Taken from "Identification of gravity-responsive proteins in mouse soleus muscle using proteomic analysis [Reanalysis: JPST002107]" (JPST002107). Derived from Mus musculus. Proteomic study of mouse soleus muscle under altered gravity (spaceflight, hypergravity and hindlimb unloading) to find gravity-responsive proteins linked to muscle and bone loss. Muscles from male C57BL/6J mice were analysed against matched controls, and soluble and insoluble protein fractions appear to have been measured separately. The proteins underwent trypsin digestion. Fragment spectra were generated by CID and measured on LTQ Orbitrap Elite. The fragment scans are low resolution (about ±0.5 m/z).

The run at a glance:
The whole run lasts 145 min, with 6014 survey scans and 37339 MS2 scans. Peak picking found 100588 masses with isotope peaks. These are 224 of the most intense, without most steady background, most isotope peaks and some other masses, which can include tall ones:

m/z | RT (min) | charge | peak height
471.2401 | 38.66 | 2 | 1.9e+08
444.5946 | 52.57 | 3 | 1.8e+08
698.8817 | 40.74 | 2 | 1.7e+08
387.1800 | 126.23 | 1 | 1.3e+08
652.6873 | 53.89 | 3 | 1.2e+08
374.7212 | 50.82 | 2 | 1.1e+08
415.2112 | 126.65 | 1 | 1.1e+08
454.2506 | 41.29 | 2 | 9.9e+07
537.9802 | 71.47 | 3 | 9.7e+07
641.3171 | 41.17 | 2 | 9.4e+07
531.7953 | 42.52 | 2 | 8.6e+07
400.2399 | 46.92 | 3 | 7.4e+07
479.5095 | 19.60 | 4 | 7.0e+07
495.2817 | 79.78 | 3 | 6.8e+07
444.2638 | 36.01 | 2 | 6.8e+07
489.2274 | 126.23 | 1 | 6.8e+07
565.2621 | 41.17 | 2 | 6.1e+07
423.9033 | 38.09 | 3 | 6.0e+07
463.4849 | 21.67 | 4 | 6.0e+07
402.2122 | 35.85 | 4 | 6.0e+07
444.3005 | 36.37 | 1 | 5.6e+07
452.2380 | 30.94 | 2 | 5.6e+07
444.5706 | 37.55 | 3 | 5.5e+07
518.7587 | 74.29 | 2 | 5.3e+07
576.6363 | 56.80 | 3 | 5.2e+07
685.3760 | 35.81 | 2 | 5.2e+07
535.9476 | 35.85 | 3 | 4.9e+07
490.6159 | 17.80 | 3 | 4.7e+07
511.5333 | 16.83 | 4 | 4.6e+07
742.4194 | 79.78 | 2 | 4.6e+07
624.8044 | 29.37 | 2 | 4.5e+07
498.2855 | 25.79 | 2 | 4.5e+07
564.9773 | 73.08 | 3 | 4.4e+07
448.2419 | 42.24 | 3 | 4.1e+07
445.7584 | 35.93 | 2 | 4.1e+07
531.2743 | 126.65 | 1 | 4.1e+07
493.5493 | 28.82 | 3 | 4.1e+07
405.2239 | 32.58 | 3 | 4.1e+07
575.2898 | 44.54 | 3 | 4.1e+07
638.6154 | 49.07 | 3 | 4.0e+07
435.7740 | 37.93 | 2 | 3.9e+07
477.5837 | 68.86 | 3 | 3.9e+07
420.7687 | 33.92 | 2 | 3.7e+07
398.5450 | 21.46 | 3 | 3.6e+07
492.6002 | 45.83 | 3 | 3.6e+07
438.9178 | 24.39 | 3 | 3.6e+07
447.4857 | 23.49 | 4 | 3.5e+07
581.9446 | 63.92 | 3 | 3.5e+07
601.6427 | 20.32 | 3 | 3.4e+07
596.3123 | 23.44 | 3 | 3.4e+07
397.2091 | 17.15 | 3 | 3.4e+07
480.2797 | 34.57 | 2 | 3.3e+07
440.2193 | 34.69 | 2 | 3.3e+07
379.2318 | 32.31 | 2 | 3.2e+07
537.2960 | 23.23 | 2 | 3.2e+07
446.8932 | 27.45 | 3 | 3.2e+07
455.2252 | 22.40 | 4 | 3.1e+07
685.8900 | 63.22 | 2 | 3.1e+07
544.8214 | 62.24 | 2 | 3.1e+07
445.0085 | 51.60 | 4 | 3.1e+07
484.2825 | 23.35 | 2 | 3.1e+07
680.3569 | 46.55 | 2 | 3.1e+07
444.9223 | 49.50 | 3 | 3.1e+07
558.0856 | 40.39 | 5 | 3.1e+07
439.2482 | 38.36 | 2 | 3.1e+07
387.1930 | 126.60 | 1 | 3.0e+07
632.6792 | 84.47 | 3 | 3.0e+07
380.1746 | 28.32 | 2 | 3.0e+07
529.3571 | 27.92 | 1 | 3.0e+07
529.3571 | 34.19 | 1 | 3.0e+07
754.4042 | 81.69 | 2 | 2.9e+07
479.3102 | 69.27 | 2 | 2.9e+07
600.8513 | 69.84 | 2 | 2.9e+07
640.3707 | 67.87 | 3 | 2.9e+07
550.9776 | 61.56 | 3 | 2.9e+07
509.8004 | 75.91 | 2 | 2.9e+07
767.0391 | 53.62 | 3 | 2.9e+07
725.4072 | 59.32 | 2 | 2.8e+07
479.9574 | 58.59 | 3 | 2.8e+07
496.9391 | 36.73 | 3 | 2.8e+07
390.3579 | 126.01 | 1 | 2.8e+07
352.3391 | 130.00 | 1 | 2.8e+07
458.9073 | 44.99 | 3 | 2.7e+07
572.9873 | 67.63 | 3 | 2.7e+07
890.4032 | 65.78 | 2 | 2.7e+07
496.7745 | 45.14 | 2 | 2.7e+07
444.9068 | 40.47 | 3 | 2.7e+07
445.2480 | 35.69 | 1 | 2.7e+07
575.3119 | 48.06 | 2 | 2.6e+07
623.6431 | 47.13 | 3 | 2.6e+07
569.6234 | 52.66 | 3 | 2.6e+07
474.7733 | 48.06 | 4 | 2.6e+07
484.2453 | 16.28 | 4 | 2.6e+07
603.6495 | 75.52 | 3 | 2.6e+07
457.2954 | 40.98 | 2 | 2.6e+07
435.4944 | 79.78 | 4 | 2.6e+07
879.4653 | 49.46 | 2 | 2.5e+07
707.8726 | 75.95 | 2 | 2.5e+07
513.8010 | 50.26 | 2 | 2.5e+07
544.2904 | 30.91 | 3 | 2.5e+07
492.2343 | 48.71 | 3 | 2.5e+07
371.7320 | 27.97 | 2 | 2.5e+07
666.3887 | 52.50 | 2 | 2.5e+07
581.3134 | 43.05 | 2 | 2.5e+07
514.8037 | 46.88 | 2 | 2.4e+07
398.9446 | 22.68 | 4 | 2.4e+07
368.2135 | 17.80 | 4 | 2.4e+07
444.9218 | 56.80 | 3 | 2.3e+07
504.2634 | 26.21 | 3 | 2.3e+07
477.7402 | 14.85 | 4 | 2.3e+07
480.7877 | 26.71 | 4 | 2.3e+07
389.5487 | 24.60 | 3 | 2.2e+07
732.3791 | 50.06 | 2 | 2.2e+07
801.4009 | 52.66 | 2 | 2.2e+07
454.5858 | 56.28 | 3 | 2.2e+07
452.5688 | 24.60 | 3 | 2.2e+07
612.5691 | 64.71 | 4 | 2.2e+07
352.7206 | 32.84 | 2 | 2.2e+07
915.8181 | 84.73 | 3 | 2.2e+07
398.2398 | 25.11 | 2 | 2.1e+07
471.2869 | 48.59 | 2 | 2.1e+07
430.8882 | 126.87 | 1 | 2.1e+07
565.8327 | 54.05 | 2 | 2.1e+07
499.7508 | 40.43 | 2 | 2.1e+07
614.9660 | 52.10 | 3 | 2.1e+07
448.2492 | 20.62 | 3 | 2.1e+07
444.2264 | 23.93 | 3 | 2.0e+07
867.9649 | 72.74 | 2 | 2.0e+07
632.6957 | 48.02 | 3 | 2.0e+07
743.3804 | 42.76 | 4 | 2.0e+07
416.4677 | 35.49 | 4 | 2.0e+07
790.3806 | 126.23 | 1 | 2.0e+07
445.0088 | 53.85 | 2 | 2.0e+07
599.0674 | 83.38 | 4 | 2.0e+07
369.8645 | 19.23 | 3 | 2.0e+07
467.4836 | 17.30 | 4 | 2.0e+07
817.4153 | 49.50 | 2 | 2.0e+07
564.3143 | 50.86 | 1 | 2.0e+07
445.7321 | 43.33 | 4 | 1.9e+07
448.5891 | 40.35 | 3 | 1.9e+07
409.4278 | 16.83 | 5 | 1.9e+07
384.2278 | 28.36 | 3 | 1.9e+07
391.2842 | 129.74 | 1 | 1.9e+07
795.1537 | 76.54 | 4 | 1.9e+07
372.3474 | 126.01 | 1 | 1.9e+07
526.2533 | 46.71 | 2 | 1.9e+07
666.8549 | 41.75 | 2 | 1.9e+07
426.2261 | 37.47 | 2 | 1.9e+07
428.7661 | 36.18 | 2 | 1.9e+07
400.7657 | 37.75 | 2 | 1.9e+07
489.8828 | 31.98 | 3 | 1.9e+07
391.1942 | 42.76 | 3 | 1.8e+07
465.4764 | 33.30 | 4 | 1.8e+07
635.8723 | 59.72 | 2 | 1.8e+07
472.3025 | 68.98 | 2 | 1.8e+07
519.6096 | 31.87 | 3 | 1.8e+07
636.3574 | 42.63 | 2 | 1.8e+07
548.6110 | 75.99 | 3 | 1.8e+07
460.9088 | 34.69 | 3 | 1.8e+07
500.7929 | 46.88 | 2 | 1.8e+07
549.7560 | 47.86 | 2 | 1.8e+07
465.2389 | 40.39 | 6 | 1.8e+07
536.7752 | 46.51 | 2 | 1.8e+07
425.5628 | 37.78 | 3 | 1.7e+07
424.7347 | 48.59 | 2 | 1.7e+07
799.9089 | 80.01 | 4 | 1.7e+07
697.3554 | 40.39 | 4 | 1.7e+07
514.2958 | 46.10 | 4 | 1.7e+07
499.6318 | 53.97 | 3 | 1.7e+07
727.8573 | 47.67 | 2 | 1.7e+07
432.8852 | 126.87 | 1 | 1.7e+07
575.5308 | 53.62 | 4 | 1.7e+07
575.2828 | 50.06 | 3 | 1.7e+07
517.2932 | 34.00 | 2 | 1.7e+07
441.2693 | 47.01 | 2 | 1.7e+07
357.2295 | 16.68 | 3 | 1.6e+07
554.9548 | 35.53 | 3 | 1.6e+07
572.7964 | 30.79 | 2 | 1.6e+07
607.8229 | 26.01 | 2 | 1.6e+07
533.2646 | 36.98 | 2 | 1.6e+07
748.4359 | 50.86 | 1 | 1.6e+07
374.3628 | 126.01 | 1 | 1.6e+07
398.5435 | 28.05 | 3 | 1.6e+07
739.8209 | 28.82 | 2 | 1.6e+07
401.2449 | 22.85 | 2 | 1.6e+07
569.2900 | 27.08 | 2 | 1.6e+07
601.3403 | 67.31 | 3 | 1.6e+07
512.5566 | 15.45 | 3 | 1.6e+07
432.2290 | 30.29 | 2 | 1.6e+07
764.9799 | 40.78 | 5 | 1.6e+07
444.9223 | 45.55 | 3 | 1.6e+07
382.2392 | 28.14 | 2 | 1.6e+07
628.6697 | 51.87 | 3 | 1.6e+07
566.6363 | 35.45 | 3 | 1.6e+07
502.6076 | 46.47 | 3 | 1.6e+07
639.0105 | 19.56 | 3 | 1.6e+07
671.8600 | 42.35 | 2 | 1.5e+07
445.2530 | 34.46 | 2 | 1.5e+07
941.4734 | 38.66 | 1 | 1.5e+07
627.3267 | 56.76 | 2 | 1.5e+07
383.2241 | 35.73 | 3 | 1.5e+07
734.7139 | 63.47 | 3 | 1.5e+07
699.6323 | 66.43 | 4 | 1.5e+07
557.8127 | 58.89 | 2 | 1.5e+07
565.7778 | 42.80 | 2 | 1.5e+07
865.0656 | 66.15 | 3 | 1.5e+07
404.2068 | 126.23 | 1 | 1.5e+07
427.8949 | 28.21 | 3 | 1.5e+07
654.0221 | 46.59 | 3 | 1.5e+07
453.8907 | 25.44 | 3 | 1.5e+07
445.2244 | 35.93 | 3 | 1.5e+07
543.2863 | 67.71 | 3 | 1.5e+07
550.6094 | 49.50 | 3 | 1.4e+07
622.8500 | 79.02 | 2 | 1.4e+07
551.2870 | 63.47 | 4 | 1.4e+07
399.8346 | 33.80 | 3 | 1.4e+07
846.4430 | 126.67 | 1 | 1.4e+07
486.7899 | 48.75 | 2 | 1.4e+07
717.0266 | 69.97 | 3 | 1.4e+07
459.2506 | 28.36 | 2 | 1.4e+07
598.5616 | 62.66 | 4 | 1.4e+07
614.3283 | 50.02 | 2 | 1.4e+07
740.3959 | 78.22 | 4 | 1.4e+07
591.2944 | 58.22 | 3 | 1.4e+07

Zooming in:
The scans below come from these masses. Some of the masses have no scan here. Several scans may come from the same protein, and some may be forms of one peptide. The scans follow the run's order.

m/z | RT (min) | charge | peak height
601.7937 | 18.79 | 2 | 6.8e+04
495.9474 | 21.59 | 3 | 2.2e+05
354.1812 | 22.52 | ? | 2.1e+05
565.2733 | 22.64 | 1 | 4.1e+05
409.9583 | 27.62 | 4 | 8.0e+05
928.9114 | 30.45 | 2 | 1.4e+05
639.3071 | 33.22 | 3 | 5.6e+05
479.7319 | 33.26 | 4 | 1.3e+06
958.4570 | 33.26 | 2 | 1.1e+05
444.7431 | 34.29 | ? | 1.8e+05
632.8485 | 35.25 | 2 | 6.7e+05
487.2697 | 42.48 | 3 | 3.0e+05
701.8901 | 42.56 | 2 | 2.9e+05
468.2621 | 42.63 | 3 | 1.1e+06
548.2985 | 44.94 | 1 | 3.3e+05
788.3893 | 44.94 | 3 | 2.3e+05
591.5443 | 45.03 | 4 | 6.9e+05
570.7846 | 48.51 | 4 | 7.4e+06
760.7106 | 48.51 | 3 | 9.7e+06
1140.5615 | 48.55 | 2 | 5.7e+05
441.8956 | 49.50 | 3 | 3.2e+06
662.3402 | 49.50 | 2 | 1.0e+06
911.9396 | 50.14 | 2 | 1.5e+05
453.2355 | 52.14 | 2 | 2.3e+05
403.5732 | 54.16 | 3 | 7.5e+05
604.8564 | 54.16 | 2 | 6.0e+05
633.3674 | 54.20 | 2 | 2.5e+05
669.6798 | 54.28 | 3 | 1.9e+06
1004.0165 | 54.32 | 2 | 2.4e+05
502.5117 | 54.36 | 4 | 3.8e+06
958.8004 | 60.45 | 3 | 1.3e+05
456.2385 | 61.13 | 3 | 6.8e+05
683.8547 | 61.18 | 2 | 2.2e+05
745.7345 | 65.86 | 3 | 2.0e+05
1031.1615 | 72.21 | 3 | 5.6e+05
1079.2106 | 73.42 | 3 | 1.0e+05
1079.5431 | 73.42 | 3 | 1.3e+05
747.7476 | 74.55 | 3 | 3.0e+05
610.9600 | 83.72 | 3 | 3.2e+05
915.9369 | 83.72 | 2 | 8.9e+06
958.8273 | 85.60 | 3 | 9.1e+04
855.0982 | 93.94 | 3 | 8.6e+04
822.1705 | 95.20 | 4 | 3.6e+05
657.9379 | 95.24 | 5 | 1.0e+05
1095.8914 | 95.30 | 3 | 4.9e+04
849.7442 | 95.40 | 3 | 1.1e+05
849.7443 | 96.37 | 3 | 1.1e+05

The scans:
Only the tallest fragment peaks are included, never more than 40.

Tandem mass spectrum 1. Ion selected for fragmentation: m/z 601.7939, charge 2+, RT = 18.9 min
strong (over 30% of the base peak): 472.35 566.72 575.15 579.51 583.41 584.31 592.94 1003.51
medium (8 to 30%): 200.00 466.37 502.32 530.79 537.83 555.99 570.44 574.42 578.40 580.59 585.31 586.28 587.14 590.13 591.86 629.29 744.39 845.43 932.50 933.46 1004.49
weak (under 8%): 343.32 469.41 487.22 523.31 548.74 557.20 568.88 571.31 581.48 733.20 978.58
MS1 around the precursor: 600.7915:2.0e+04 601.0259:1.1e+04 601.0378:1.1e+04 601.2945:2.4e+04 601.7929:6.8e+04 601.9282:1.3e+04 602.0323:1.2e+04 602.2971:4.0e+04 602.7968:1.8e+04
Likeliest peptide: [Carbamidomethyl]-AAASTDYYKR - 0.65 / something unlisted - 0.35
Protein: Pyruvate dehydrogenase E1 component subunit alpha, somatic form, mitochondrial (Pdha1, P35486), if the peptide is right
Peak assignments: {"466.37": "y3+", "629.29": "y4+", "744.39": "y5+", "845.43": "y6+", "932.50": "y7+", "1003.51": "y8+", "502.32": "y8++", "537.83": "y9++", "200.00": "b2+", "592.94": "prec-H2O++", "933.46": "y7+ isotope", "1004.49": "y8+ isotope"}

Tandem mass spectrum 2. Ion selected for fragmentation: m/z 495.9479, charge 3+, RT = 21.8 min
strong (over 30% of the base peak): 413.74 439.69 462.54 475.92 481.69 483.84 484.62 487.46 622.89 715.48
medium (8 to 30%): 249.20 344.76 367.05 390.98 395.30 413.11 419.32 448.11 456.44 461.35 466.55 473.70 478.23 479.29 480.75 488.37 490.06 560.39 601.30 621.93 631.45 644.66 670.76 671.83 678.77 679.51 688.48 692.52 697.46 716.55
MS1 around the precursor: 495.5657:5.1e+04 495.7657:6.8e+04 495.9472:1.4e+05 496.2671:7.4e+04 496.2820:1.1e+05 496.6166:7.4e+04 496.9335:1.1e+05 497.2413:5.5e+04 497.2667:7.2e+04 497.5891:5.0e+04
Likeliest peptide: TPIKDAATGAVK[Carbamidomethyl]EK - 0.55 / TPIKDAATGAVKE[Carbamidomethyl]K - 0.15 / something unlisted - 0.30
Protein: Very long-chain specific acyl-CoA dehydrogenase, mitochondrial (Acadvl, P50544), if the peptide is right
Peak assignments (best match): {"461.35": "y3+", "560.39": "y4+", "631.45": "y5+", "688.48": "y6+", "395.30": "y7++", "466.55": "y9++", "644.66": "y12++", "462.54": "y13+++", "697.46": "b7+", "670.76": "b13++", "490.06": "prec-H2O+++"}

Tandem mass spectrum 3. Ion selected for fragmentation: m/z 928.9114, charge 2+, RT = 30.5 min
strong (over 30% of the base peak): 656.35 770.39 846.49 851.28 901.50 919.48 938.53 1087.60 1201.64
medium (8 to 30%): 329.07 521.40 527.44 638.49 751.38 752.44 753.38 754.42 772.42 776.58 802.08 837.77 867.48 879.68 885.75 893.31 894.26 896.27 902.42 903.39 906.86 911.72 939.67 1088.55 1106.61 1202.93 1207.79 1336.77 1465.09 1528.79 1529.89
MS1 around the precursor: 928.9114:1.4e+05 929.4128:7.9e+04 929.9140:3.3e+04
Likeliest peptide: AGEAPTENPAPATEQSSAE - 0.99
Protein: Y-box-binding protein 3 (Ybx3, Q9JKB3)
Peak assignments: {"521.40": "y5+", "751.38": "y7+", "919.48": "y9+", "1087.60": "y11+", "1201.64": "y12+", "1528.79": "y15+", "527.44": "b6+", "656.35": "b7+", "770.39": "b8+", "867.48": "b9+", "938.53": "b10+", "1106.61": "b12+", "1207.79": "b13+", "1336.77": "b14+", "638.49": "b7-H2O+", "752.44": "b8-H2O+", "753.38": "b8-NH3+", "939.67": "b10+ isotope", "1088.55": "y11+ isotope", "1529.89": "y15+ isotope"}

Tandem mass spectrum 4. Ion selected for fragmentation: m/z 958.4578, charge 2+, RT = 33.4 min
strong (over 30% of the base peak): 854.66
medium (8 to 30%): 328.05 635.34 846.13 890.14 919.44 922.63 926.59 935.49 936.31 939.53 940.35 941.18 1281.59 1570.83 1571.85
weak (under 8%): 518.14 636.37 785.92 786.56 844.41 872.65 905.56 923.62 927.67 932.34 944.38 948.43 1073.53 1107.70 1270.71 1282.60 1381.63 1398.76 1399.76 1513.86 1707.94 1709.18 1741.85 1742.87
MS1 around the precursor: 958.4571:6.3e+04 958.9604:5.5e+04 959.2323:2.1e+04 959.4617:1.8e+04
Likeliest peptide: HAHGDQYK[Carbamidomethyl]ATDFVVDR - 0.85 / something unlisted - 0.15
Protein: Isocitrate dehydrogenase [NADP], mitochondrial (Idh2, P54071)
Peak assignments: {"635.34": "y5+", "922.63": "y8+", "1107.70": "y9+", "1270.71": "y10+", "1398.76": "y11+", "1513.86": "y12+", "1570.83": "y13+", "785.92": "y13++", "1707.94": "y14+", "854.66": "y14++", "890.14": "y15++", "518.14": "b5+", "1281.59": "b11+", "1741.85": "b15+", "905.56": "y8-NH3+", "1381.63": "y11-NH3+", "636.37": "y5+ isotope", "923.62": "y8+ isotope", "1282.60": "b11+ isotope", "1399.76": "y11+ isotope", "1571.85": "y13+ isotope", "1742.87": "b15+ isotope"}

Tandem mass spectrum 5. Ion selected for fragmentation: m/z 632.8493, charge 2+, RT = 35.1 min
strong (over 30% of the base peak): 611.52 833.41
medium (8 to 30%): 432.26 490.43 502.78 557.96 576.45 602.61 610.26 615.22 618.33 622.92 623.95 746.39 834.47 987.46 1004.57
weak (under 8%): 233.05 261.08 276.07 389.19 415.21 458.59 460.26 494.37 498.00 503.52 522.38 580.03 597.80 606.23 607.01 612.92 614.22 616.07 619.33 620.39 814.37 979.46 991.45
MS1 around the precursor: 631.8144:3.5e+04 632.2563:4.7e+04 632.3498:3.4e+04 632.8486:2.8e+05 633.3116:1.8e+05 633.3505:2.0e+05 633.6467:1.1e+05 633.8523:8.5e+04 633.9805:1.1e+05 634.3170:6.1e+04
Likeliest peptide: IFK[Carbamyl]SQGTALEK - 0.90
Protein: Malate dehydrogenase, cytoplasmic (Mdh1, P14152)
Peak assignments: {"276.07": "y2+", "389.19": "y3+", "460.26": "y4+", "618.33": "y6+", "746.39": "y7+", "833.41": "y8+", "1004.57": "y9+", "502.78": "y9++", "576.45": "y10++", "261.08": "b2+", "432.26": "b3+", "987.46": "y9-NH3+", "415.21": "b3-NH3+", "233.05": "a2+", "623.95": "prec-H2O++", "834.47": "y8+ isotope"}

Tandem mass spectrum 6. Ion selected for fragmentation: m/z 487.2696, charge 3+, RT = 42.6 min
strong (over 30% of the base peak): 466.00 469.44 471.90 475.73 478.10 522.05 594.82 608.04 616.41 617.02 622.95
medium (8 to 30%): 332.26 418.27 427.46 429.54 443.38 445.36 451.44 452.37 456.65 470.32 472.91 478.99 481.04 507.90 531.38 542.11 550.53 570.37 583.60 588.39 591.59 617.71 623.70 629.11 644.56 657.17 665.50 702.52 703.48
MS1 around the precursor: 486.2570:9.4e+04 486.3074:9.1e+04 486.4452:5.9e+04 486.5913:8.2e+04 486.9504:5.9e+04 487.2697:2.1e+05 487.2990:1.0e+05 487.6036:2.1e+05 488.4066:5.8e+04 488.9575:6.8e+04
Likeliest peptide: SKSDPIM[Carbamidomethyl]LLKDR - 0.25 / SKSDPIMLLK[Carbamidomethyl]DR - 0.10 / something unlisted - 0.65
Protein: Pyruvate dehydrogenase E1 component subunit alpha, somatic form, mitochondrial (Pdha1, P35486), if the peptide is right
Peak assignments (best match): {"531.38": "y4+", "644.56": "y5+", "622.95": "y10++", "418.27": "y3+ or b4+", "522.05": "y8++ or b9++"}

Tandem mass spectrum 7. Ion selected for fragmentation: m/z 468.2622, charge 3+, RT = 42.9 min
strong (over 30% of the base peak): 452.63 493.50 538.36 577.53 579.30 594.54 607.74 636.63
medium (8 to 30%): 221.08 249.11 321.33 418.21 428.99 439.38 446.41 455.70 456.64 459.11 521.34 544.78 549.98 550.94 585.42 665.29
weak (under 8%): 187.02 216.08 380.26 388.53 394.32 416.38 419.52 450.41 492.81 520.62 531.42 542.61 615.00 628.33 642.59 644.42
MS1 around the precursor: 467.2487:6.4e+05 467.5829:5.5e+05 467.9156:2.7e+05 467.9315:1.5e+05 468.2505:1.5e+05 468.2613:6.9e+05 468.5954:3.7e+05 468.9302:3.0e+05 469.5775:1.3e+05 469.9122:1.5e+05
Likeliest peptide: SKSDPIMLLKDR - 0.99
Protein: Pyruvate dehydrogenase E1 component subunit alpha, somatic form, mitochondrial (Pdha1, P35486)
Peak assignments: {"531.42": "y4+", "644.42": "y5+", "388.53": "y6++", "550.94": "y9++", "594.54": "y10++", "439.38": "y11+++", "216.08": "b2+", "628.33": "b6+", "380.26": "b7++", "615.00": "b11++", "585.42": "y10-H2O++", "418.21": "y3+ or b4+", "493.50": "y8++ or b9++"}

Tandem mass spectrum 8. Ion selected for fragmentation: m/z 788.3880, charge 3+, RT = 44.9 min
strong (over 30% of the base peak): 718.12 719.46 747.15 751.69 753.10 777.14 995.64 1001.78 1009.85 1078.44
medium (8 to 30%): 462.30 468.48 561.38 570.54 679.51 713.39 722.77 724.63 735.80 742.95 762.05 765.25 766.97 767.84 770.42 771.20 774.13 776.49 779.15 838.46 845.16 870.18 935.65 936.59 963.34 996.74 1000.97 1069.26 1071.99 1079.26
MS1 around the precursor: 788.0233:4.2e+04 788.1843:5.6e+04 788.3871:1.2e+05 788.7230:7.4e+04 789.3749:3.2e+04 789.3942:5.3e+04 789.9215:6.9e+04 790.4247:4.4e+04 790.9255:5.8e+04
Likeliest peptide: HAHGDQYKATDFVVDRAGTFK - 0.90
Protein: Isocitrate dehydrogenase [NADP], mitochondrial (Idh2, P54071)
Peak assignments: {"679.51": "y6+", "570.54": "y10++", "1009.85": "y18++", "1078.44": "y19++", "719.46": "y19+++", "742.95": "y20+++", "735.80": "b13++", "776.49": "b14-H2O++ or y7-H2O+"}

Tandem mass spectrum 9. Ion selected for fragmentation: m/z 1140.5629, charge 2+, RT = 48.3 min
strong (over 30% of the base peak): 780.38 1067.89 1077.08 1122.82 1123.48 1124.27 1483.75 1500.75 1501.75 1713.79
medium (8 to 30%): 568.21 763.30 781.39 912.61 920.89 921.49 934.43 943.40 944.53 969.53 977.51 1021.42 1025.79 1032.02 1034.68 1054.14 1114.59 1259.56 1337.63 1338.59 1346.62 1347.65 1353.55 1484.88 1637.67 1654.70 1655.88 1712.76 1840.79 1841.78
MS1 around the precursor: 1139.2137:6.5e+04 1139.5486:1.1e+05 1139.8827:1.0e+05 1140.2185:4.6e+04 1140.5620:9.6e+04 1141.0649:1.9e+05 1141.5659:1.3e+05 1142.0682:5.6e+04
Likeliest peptide: NVIIWGNHSSTQYPDVNHAK - 0.99
Protein: Malate dehydrogenase, cytoplasmic (Mdh1, P14152)
Peak assignments: {"568.21": "y5+", "780.38": "y7+", "943.40": "y8+", "1259.56": "y11+", "1346.62": "y12+", "1483.75": "y13+", "1654.70": "y15+", "1840.79": "y16+", "920.89": "y16++", "977.51": "y17++", "934.43": "b8+", "1021.42": "b9+", "1337.63": "b12+", "1500.75": "b13+", "1712.76": "b15+", "1032.02": "b18++", "763.30": "y7-NH3+", "1637.67": "y15-NH3+", "781.39": "y7+ isotope", "944.53": "y8+ isotope", "1338.59": "b12+ isotope", "1347.65": "y12+ isotope", "1484.88": "y13+ isotope", "1501.75": "b13+ isotope", "1655.88": "y15+ isotope", "1713.79": "b15+ isotope", "1841.78": "y16+ isotope"}

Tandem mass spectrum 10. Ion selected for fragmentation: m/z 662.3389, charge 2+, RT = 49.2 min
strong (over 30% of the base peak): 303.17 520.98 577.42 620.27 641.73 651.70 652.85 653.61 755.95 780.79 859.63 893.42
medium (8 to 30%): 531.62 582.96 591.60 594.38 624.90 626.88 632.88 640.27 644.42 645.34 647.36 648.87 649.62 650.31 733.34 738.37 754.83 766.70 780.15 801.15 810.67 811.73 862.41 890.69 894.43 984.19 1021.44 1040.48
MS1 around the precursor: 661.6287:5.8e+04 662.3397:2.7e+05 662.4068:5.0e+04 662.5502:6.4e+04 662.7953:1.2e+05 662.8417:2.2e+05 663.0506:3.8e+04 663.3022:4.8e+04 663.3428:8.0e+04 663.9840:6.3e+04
Likeliest peptide: AVLFC[Carbamidomethyl]LSDDKR - 0.99
Protein: Cofilin-2 (Cfl2, P45591)
Peak assignments: {"303.17": "y2+", "620.27": "y5+", "733.34": "y6+", "893.42": "y7+", "1040.48": "y8+", "520.98": "y8++", "577.42": "y9++", "626.88": "y10++", "1021.44": "b9+", "652.85": "prec-H2O++", "894.43": "y7+ isotope"}

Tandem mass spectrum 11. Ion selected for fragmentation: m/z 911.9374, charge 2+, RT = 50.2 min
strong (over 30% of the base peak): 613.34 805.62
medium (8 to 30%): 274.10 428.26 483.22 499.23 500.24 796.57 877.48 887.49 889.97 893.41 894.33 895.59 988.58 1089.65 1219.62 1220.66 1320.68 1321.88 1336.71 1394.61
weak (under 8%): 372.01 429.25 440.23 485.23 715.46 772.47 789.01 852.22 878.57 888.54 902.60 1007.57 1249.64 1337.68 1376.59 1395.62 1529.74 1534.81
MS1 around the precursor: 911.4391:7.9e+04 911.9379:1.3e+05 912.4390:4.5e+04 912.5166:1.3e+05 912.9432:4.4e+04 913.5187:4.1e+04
Likeliest peptide: [Carbamidomethyl]-C[Carbamidomethyl]ATITPDEARVEEFK - 0.35 / something unlisted - 0.65
Protein: Isocitrate dehydrogenase [NADP], mitochondrial (Idh2, P54071), if the peptide is right
Peak assignments: {"440.23": "y7++", "1007.57": "y8+", "1219.62": "y10+", "1320.68": "y11+", "1534.81": "y13+", "1529.74": "b13+", "372.01": "b3-H2O+", "485.23": "b4-H2O+", "1220.66": "y10+ isotope", "1321.88": "y11+ isotope"}

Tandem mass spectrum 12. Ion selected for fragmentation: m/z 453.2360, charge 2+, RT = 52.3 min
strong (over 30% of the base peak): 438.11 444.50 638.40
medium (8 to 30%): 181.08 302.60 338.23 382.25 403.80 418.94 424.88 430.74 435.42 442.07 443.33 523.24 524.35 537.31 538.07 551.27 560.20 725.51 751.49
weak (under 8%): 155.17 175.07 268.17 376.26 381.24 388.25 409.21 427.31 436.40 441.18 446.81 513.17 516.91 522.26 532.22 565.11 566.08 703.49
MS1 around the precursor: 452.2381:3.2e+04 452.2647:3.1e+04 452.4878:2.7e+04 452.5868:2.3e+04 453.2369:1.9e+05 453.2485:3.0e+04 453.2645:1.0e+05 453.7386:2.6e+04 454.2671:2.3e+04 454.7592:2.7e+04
Likeliest peptide: GPLNWYR - 0.99
Protein: Bifunctional epoxide hydrolase 2 (Ephx2, P34914)
Peak assignments: {"175.07": "y1+", "338.23": "y2+", "524.35": "y3+", "638.40": "y4+", "751.49": "y5+", "376.26": "y5++", "424.88": "y6++", "155.17": "b2+", "268.17": "b3+", "382.25": "b4+", "551.27": "b5-NH3+", "703.49": "a6+", "444.50": "prec-H2O++"}

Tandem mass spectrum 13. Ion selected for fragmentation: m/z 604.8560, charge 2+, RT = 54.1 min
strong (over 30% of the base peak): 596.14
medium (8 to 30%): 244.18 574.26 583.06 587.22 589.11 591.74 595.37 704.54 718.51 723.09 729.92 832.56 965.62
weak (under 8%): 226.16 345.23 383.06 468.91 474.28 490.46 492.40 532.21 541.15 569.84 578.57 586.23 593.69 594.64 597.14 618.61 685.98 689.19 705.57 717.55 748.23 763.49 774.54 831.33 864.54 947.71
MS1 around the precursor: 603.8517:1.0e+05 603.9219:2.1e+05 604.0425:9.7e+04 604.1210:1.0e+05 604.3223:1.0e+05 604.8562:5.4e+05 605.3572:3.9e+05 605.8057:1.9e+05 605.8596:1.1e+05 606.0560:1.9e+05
Likeliest peptide: AGTFKLVFTPK - 0.99
Protein: Isocitrate dehydrogenase [NADP], mitochondrial (Idh2, P54071)
Peak assignments: {"244.18": "y2+", "345.23": "y3+", "492.40": "y4+", "704.54": "y6+", "832.56": "y7+", "490.46": "y8++", "541.15": "y9++", "717.55": "b7+", "864.54": "b8+", "965.62": "b9+", "226.16": "y2-H2O+", "947.71": "b9-H2O+", "596.14": "prec-H2O++", "705.57": "y6+ isotope"}

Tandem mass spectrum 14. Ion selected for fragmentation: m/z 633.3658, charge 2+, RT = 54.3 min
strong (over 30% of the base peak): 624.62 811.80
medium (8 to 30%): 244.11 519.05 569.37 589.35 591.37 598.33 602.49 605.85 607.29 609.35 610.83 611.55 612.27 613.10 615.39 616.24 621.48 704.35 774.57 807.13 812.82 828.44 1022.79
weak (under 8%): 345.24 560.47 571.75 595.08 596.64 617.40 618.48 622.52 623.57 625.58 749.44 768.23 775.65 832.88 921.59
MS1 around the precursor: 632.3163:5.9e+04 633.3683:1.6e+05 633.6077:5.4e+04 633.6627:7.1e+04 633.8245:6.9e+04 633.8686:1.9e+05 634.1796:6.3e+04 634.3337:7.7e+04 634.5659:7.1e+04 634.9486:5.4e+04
Likeliest peptide: AGTFK[Carbamidomethyl]LVFTPK - 0.45 / [Carbamidomethyl]-AGTFKLVFTPK - 0.25 / something unlisted - 0.30
Protein: Isocitrate dehydrogenase [NADP], mitochondrial (Idh2, P54071), if the peptide is right
Peak assignments (best match): {"244.11": "y2+", "345.24": "y3+", "591.37": "y5+", "704.35": "y6+", "519.05": "y8++", "569.37": "y9++", "774.57": "b7+", "921.59": "b8+", "1022.79": "b9+", "624.62": "prec-H2O++"}

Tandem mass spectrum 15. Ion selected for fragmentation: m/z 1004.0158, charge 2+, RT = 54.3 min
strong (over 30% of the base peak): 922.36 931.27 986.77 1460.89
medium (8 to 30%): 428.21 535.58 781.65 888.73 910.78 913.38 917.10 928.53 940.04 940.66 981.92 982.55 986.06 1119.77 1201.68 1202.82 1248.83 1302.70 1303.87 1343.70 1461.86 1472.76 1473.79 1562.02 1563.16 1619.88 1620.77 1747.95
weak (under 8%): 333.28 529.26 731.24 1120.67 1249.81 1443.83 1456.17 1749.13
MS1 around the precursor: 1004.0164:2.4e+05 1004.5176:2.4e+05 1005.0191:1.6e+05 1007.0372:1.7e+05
Likeliest peptide: C[Carbamidomethyl]ATITPDEARVEEFKLK - 0.99
Protein: Isocitrate dehydrogenase [NADP], mitochondrial (Idh2, P54071)
Peak assignments: {"535.58": "y4+", "1119.77": "y9+", "1248.83": "y10+", "1460.89": "y12+", "731.24": "y12++", "1562.02": "y13+", "781.65": "y13++", "888.73": "y15++", "333.28": "b3+", "1343.70": "b12+", "1472.76": "b13+", "1619.88": "b14+", "1747.95": "b15+", "931.27": "b16++", "1443.83": "y12-NH3+", "428.21": "b4-H2O+", "529.26": "b5-H2O+", "922.36": "b16-H2O++", "1120.67": "y9+ isotope", "1249.81": "y10+ isotope", "1461.86": "y12+ isotope", "1473.79": "b13+ isotope", "1563.16": "y13+ isotope", "1620.77": "b14+ isotope", "1749.13": "b15+ isotope"}

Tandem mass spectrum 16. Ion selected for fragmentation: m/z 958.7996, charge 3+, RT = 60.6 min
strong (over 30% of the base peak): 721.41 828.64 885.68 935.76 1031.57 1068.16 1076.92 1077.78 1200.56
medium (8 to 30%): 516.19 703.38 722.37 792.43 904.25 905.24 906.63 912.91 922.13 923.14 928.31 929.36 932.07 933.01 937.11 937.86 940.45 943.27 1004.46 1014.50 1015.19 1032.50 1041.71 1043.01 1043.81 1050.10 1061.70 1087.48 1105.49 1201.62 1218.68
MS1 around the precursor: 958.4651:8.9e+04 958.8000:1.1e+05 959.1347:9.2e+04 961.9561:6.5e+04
Likeliest peptide: [Carbamyl]-SEAGEATTGGTTLPQAAADAPAAAPPDPAPK - 0.30 / something unlisted - 0.70
Protein: Y-box-binding protein 3 (Ybx3, Q9JKB3), if the peptide is right
Peak assignments: {"721.41": "y7+", "792.43": "y8+", "1031.57": "y11+", "828.64": "y18++", "935.76": "y20++", "1043.01": "y23++", "904.25": "b10+", "1077.78": "b24++", "703.38": "y7-H2O+", "1200.56": "y13-NH3+", "1014.50": "y22++ or y11-NH3+", "722.37": "y7+ isotope", "905.24": "b10+ isotope", "1032.50": "y11+ isotope", "1201.62": "y13-NH3+ isotope"}

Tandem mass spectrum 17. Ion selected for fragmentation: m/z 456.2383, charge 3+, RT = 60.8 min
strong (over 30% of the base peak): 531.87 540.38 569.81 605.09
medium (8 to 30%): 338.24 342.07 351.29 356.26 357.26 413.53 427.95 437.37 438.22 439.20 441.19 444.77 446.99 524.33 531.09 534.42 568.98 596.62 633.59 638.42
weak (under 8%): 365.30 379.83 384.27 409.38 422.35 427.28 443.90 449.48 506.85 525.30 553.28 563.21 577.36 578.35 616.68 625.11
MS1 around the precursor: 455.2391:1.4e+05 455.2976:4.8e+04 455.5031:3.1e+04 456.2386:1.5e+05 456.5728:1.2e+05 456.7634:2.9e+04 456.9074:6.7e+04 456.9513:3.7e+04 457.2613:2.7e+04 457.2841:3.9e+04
Compared with scan 12, the neutral mass is about 461.24 Da heavier. Recurring here: scan 12's y2+, y3+ and y4+.
Likeliest peptide: TGFRGPLNWYR - 0.99
Protein: Bifunctional epoxide hydrolase 2 (Ephx2, P34914)
Peak assignments: {"338.24": "y2+", "524.33": "y3+", "638.42": "y4+", "605.09": "y9++", "633.59": "y10++", "365.30": "b7++", "422.35": "b8++", "525.30": "y3+ isotope"}

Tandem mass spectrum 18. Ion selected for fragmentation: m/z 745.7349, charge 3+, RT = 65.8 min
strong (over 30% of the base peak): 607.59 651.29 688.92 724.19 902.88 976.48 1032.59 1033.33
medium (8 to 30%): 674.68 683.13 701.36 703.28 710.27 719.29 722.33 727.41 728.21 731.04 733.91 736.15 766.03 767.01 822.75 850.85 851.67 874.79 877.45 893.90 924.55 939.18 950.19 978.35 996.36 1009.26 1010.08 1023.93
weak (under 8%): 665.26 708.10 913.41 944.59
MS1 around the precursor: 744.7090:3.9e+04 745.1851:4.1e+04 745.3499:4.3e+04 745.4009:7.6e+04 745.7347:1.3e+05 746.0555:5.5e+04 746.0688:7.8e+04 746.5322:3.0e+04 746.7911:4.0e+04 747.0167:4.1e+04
Likeliest peptide: AVLFC[Carbamidomethyl]LSDDKRQIIVEEAK via the M+1 peak - 0.99
Protein: Cofilin-2 (Cfl2, P45591)
Peak assignments: {"607.59": "y10++", "665.26": "y11++", "722.33": "y12++", "766.03": "y13++", "822.75": "y14++", "902.88": "y15++", "976.48": "y16++", "651.29": "y16+++", "1032.59": "y17++", "688.92": "y17+++", "944.59": "b16++", "1009.26": "b17++"}

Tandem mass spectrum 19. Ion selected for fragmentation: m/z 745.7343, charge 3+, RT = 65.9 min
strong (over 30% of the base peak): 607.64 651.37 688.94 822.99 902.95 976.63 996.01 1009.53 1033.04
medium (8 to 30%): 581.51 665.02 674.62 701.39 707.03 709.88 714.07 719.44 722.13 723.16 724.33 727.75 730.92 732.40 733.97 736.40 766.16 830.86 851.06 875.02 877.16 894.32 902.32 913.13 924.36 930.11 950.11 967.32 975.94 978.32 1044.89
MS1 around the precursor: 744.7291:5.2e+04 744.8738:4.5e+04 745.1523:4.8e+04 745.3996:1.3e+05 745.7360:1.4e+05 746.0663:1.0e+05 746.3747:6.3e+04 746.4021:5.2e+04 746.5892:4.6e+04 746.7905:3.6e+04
Likeliest peptide: AVLFC[Carbamidomethyl]LSDDKRQ[Deamidated]IIVEEAK - 0.85 / AVLFC[Carbamidomethyl]LSDDKRQIIVEEAK via the M+1 peak - 0.05
Protein: Cofilin-2 (Cfl2, P45591)
Peak assignments (best match): {"607.64": "y10++", "822.99": "y14++", "902.95": "y15++", "976.63": "y16++", "651.37": "y16+++", "1033.04": "y17++", "830.86": "b14++", "1009.53": "b17++"}

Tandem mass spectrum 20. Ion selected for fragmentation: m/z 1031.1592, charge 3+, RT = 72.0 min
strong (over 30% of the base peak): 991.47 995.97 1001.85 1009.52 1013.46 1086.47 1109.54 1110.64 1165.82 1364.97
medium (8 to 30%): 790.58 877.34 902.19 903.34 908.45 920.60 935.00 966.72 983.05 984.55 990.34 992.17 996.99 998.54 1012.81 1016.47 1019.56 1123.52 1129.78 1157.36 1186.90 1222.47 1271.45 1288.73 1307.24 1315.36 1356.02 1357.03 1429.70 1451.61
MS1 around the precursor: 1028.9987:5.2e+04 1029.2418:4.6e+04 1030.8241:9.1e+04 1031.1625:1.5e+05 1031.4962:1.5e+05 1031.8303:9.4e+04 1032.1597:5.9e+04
Likeliest peptide: VITNQYNSPTGLYSSENISN[Deamidated]FNNAVESK - 0.30 / VITNQYNSPTGLYSSENISNFNNAVESK via the M+1 peak - 0.30 / VITNQYNSPTGLYSSENISNFNN[Deamidated]AVESK - 0.10 / VITNQYNSPTGLYSSEN[Deamidated]ISNFNNAVESK - 0.10 / something unlisted - 0.20
Protein: PDZ and LIM domain protein 1 (Pdlim1, O70400), if the peptide is right
Peak assignments (best match): {"908.45": "y8+", "1086.47": "y20++", "920.60": "b8+", "1288.73": "b12+", "935.00": "b17++", "991.47": "b18++", "1364.97": "b25++", "1429.70": "b26++", "1157.36": "b21-H2O++"}

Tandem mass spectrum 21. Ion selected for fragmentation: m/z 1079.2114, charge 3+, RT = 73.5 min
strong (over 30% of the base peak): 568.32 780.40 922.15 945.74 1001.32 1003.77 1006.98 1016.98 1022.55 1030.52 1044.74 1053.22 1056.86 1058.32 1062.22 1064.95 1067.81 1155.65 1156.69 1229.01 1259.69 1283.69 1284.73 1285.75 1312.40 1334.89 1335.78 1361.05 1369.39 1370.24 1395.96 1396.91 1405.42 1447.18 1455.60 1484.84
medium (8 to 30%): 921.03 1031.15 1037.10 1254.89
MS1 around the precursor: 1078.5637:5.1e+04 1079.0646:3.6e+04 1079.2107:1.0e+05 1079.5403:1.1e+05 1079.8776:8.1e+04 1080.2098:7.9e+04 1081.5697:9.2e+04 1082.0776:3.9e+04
Likeliest peptide: [Carbamidomethyl]-LGVTADDVKNVIIWGNHSSTQYPDVNHAK - 0.30 / something unlisted - 0.70
Protein: Malate dehydrogenase, cytoplasmic (Mdh1, P14152), if the peptide is right
Peak assignments: {"568.32": "y5+", "780.40": "y7+", "1259.69": "y11+", "921.03": "y16++", "1369.39": "y24++", "1455.60": "y26++", "1003.77": "y27+++", "945.74": "b17++", "1229.01": "b22++", "1334.89": "b24++", "1006.98": "b27+++"}

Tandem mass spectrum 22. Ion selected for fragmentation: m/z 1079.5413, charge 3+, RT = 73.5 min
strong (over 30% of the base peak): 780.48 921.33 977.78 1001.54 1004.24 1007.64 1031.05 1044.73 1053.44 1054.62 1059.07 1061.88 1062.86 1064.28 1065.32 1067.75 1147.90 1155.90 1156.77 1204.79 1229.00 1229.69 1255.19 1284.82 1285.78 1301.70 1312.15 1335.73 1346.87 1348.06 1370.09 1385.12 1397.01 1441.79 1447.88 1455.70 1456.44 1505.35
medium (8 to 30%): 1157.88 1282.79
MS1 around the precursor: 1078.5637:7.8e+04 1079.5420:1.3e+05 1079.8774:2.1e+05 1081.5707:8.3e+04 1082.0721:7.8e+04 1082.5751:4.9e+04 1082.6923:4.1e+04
Likeliest peptide: not identified

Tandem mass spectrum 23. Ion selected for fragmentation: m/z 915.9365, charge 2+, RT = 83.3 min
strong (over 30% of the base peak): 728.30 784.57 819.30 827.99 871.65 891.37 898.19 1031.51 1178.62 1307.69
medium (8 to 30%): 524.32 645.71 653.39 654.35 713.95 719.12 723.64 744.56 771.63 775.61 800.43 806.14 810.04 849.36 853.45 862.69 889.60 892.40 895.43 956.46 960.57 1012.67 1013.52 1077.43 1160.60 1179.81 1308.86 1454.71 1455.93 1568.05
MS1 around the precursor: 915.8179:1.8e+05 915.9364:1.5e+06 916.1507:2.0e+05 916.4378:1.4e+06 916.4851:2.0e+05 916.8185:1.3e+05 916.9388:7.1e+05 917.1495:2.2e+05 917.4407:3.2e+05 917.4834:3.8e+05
Likeliest peptide: ELTEEKETAFEFLSSA - 0.99
Protein: Malate dehydrogenase, cytoplasmic (Mdh1, P14152)
Peak assignments: {"524.32": "y5+", "653.39": "y6+", "800.43": "y7+", "744.56": "y13++", "960.57": "b8+", "1031.51": "b9+", "1178.62": "b10+", "1307.69": "b11+", "654.35": "b11++", "1454.71": "b12+", "784.57": "b13++", "827.99": "b14++", "853.45": "y8-H2O+", "1013.52": "b9-H2O+", "1160.60": "b10-H2O+", "871.65": "y8+ or b15++", "1179.81": "b10+ isotope", "1308.86": "b11+ isotope"}

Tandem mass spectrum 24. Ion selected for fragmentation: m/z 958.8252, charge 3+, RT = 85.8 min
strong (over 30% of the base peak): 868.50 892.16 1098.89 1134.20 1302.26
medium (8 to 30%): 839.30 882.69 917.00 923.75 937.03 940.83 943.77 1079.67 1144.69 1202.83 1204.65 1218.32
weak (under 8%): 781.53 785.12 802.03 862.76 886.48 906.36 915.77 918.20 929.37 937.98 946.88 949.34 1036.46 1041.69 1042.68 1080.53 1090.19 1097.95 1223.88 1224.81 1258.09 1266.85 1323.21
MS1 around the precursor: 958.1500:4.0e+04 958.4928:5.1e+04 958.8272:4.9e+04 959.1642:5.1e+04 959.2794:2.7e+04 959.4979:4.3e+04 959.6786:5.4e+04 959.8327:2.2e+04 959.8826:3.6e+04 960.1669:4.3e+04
Likeliest peptide: SLAPAFESFC[Carbamidomethyl]QGNRGPLPLLGQ[Deamidated]SEAVK - 0.25 / SLAPAFESFC[Carbamidomethyl]QGN[Deamidated]RGPLPLLGQSEAVK - 0.20 / SLAPAFESFC[Carbamidomethyl]Q[Deamidated]GNRGPLPLLGQSEAVK - 0.10 / SLAPAFESFC[Carbamidomethyl]QGNRGPLPLLGQSEAVK via the M+1 peak - 0.05 / something unlisted - 0.40
Protein: D-glutamate cyclase, mitochondrial (Dglucy, Q8BH86), if the peptide is right
Peak assignments (best match): {"1036.46": "y19++", "1144.69": "y21++", "1218.32": "y22++", "1302.26": "y24++", "868.50": "y24+++", "892.16": "y25+++", "917.00": "b17++"}

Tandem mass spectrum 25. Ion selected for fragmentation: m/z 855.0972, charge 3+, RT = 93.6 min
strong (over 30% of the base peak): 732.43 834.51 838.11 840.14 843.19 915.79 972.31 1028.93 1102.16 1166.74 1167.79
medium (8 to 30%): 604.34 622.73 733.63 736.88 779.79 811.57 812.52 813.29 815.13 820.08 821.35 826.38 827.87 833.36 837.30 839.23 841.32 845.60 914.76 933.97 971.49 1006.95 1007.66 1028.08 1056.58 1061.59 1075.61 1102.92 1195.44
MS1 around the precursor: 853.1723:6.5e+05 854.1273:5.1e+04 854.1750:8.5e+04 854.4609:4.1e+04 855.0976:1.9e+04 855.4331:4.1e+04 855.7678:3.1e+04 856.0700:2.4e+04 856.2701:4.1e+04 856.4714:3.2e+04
Likeliest peptide: [Carbamidomethyl]-LNEHFLNTTDFLDTIKSNLDR - 0.40 / LNE[Carbamidomethyl]HFLNTTDFLDTIKSNLDR - 0.15 / LNEH[Carbamidomethyl]FLNTTDFLDTIKSNLDR - 0.10 / something unlisted - 0.35
Protein: Isocitrate dehydrogenase [NADP], mitochondrial (Idh2, P54071), if the peptide is right
Peak assignments (best match): {"604.34": "y5+", "732.43": "y6+", "845.60": "y7+", "1061.59": "y9+", "820.08": "y14++", "933.97": "y16++", "1006.95": "y17++", "1075.61": "y18++", "1195.44": "b20++", "733.63": "y6+ isotope"}

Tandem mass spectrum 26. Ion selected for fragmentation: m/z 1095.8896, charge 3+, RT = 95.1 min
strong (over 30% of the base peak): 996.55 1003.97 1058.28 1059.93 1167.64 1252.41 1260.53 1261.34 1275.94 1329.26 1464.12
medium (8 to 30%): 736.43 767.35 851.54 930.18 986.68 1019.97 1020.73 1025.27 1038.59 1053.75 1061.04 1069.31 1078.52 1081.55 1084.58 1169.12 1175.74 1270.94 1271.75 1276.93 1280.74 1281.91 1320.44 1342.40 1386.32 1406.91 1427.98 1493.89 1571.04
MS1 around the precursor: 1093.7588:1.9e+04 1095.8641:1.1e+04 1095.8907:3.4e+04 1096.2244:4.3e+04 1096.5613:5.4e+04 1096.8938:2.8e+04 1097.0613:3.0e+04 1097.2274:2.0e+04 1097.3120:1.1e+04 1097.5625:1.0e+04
Likeliest peptide: DLAGC[Carbamidomethyl]IHGLSNVKLNEHFLNTTDFLDTIK - 0.90
Protein: Isocitrate dehydrogenase [NADP], mitochondrial (Idh2, P54071)
Peak assignments: {"736.43": "y6+", "851.54": "y7+", "1053.75": "y9+", "1167.64": "y10+", "1280.74": "y11+", "1427.98": "y12+", "1025.27": "y17++", "1260.53": "y22++", "1493.89": "y26++", "1019.97": "y27+++", "767.35": "b7+", "930.18": "b17++", "1003.97": "b18++", "1059.93": "b19++", "1275.94": "b23++", "996.55": "y26+++ or a10+", "1281.91": "y11+ isotope"}

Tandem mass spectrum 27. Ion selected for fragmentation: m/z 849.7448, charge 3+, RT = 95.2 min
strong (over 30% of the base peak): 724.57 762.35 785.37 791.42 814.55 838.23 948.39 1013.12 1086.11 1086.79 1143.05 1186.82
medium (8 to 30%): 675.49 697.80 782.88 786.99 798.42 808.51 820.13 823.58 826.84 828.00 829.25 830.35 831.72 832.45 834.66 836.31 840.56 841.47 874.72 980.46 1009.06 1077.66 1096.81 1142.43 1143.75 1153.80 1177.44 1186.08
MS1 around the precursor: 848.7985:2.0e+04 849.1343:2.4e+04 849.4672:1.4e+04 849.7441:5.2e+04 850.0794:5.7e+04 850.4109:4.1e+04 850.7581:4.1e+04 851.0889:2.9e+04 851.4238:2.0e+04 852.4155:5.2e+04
Likeliest peptide: no reliable match

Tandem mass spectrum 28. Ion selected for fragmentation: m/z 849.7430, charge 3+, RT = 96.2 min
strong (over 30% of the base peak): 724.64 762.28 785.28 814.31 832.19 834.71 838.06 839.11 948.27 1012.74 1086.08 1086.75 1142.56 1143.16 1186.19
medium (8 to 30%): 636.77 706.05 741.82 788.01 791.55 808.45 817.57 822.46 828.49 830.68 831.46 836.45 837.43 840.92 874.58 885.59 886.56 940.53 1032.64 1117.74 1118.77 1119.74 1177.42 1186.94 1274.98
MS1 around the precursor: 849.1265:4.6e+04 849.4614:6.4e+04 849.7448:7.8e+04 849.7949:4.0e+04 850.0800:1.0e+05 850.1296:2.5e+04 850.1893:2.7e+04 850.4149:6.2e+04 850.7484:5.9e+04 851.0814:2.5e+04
Likeliest peptide: unassigned

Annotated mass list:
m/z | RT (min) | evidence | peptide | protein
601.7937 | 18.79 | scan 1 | [Carbamidomethyl]-AAASTDYYKR (uncertain) | Pdha1, if the peptide is right
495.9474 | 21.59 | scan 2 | TPIKDAATGAVK[Carbamidomethyl]EK (uncertain) | Acadvl, if the peptide is right
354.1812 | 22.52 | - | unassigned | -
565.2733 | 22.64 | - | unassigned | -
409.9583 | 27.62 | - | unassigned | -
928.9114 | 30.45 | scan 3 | AGEAPTENPAPATEQSSAE | Ybx3
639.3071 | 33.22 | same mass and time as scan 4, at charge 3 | HAHGDQYK[Carbamidomethyl]ATDFVVDR | Idh2
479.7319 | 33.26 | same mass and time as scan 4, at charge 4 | HAHGDQYK[Carbamidomethyl]ATDFVVDR | Idh2
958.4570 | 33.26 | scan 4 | HAHGDQYK[Carbamidomethyl]ATDFVVDR | Idh2
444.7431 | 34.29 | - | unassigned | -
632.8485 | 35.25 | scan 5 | IFK[Carbamyl]SQGTALEK | Mdh1
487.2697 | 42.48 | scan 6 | SKSDPIM[Carbamidomethyl]LLKDR (only a guess) | Pdha1, if the peptide is right
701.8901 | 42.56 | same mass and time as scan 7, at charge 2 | SKSDPIMLLKDR | Pdha1
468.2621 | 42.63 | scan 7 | SKSDPIMLLKDR | Pdha1
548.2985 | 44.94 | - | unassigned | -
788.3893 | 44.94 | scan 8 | HAHGDQYKATDFVVDRAGTFK | Idh2
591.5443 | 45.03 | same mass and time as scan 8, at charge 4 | HAHGDQYKATDFVVDRAGTFK | Idh2
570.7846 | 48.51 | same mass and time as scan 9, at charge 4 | NVIIWGNHSSTQYPDVNHAK | Mdh1
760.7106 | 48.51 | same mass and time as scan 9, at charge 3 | NVIIWGNHSSTQYPDVNHAK | Mdh1
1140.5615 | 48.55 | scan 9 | NVIIWGNHSSTQYPDVNHAK | Mdh1
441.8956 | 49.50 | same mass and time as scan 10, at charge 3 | AVLFC[Carbamidomethyl]LSDDKR | Cfl2
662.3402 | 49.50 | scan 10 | AVLFC[Carbamidomethyl]LSDDKR | Cfl2
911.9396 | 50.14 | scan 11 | [Carbamidomethyl]-C[Carbamidomethyl]ATITPDEARVEEFK (only a guess) | Idh2, if the peptide is right
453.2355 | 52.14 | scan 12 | GPLNWYR | Ephx2
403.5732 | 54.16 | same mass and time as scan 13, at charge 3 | AGTFKLVFTPK | Idh2
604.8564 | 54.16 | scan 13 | AGTFKLVFTPK | Idh2
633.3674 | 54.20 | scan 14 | AGTFK[Carbamidomethyl]LVFTPK (only a guess) | Idh2, if the peptide is right
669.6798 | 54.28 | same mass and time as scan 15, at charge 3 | C[Carbamidomethyl]ATITPDEARVEEFKLK | Idh2
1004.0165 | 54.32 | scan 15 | C[Carbamidomethyl]ATITPDEARVEEFKLK | Idh2
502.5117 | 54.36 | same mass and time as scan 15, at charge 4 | C[Carbamidomethyl]ATITPDEARVEEFKLK | Idh2
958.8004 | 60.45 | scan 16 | [Carbamyl]-SEAGEATTGGTTLPQAAADAPAAAPPDPAPK (only a guess) | Ybx3, if the peptide is right
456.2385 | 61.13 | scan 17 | TGFRGPLNWYR | Ephx2
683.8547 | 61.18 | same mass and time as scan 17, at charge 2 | TGFRGPLNWYR | Ephx2
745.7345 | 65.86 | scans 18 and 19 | AVLFC[Carbamidomethyl]LSDDKRQIIVEEAK via the M+1 peak | Cfl2
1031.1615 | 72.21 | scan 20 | VITNQYNSPTGLYSSENISN[Deamidated]FNNAVESK (only a guess) | Pdlim1, if the peptide is right
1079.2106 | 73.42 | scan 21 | [Carbamidomethyl]-LGVTADDVKNVIIWGNHSSTQYPDVNHAK (only a guess) | Mdh1, if the peptide is right
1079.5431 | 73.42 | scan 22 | unassigned | -
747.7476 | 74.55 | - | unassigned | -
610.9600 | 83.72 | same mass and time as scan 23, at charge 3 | ELTEEKETAFEFLSSA | Mdh1
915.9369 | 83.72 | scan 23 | ELTEEKETAFEFLSSA | Mdh1
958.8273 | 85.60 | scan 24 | SLAPAFESFC[Carbamidomethyl]QGNRGPLPLLGQ[Deamidated]SEAVK (only a guess) | Dglucy, if the peptide is right
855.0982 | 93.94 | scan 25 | [Carbamidomethyl]-LNEHFLNTTDFLDTIKSNLDR (only a guess) | Idh2, if the peptide is right
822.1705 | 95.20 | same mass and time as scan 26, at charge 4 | DLAGC[Carbamidomethyl]IHGLSNVKLNEHFLNTTDFLDTIK | Idh2
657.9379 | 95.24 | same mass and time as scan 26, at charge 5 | DLAGC[Carbamidomethyl]IHGLSNVKLNEHFLNTTDFLDTIK | Idh2
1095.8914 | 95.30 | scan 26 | DLAGC[Carbamidomethyl]IHGLSNVKLNEHFLNTTDFLDTIK | Idh2
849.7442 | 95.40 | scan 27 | unassigned | -
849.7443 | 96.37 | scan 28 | unassigned | -

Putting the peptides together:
- Scans 4, 8, 13, 15 and 26: 5 peptides of Isocitrate dehydrogenase [NADP], mitochondrial (Idh2, P54071). These scans cover residues 113-129, 173-199 and 414-442 of its 452 residues. Scans 11, 14 and 25 may belong here too.
- Scans 5, 9 and 23: 3 peptides of Malate dehydrogenase, cytoplasmic (Mdh1, P14152). These scans cover residues 108-118, 180-199 and 319-334 of its 334 residues. Scan 21 may belong here too.
- Scans 10, 18 and 19: 2 peptides of Cofilin-2 (Cfl2, P45591). These scans cover residues 35-53 of its 166 residues.
- Scans 12 and 17: 2 peptides of Bifunctional epoxide hydrolase 2 (Ephx2, P34914). These scans cover residues 456-466 of its 554 residues.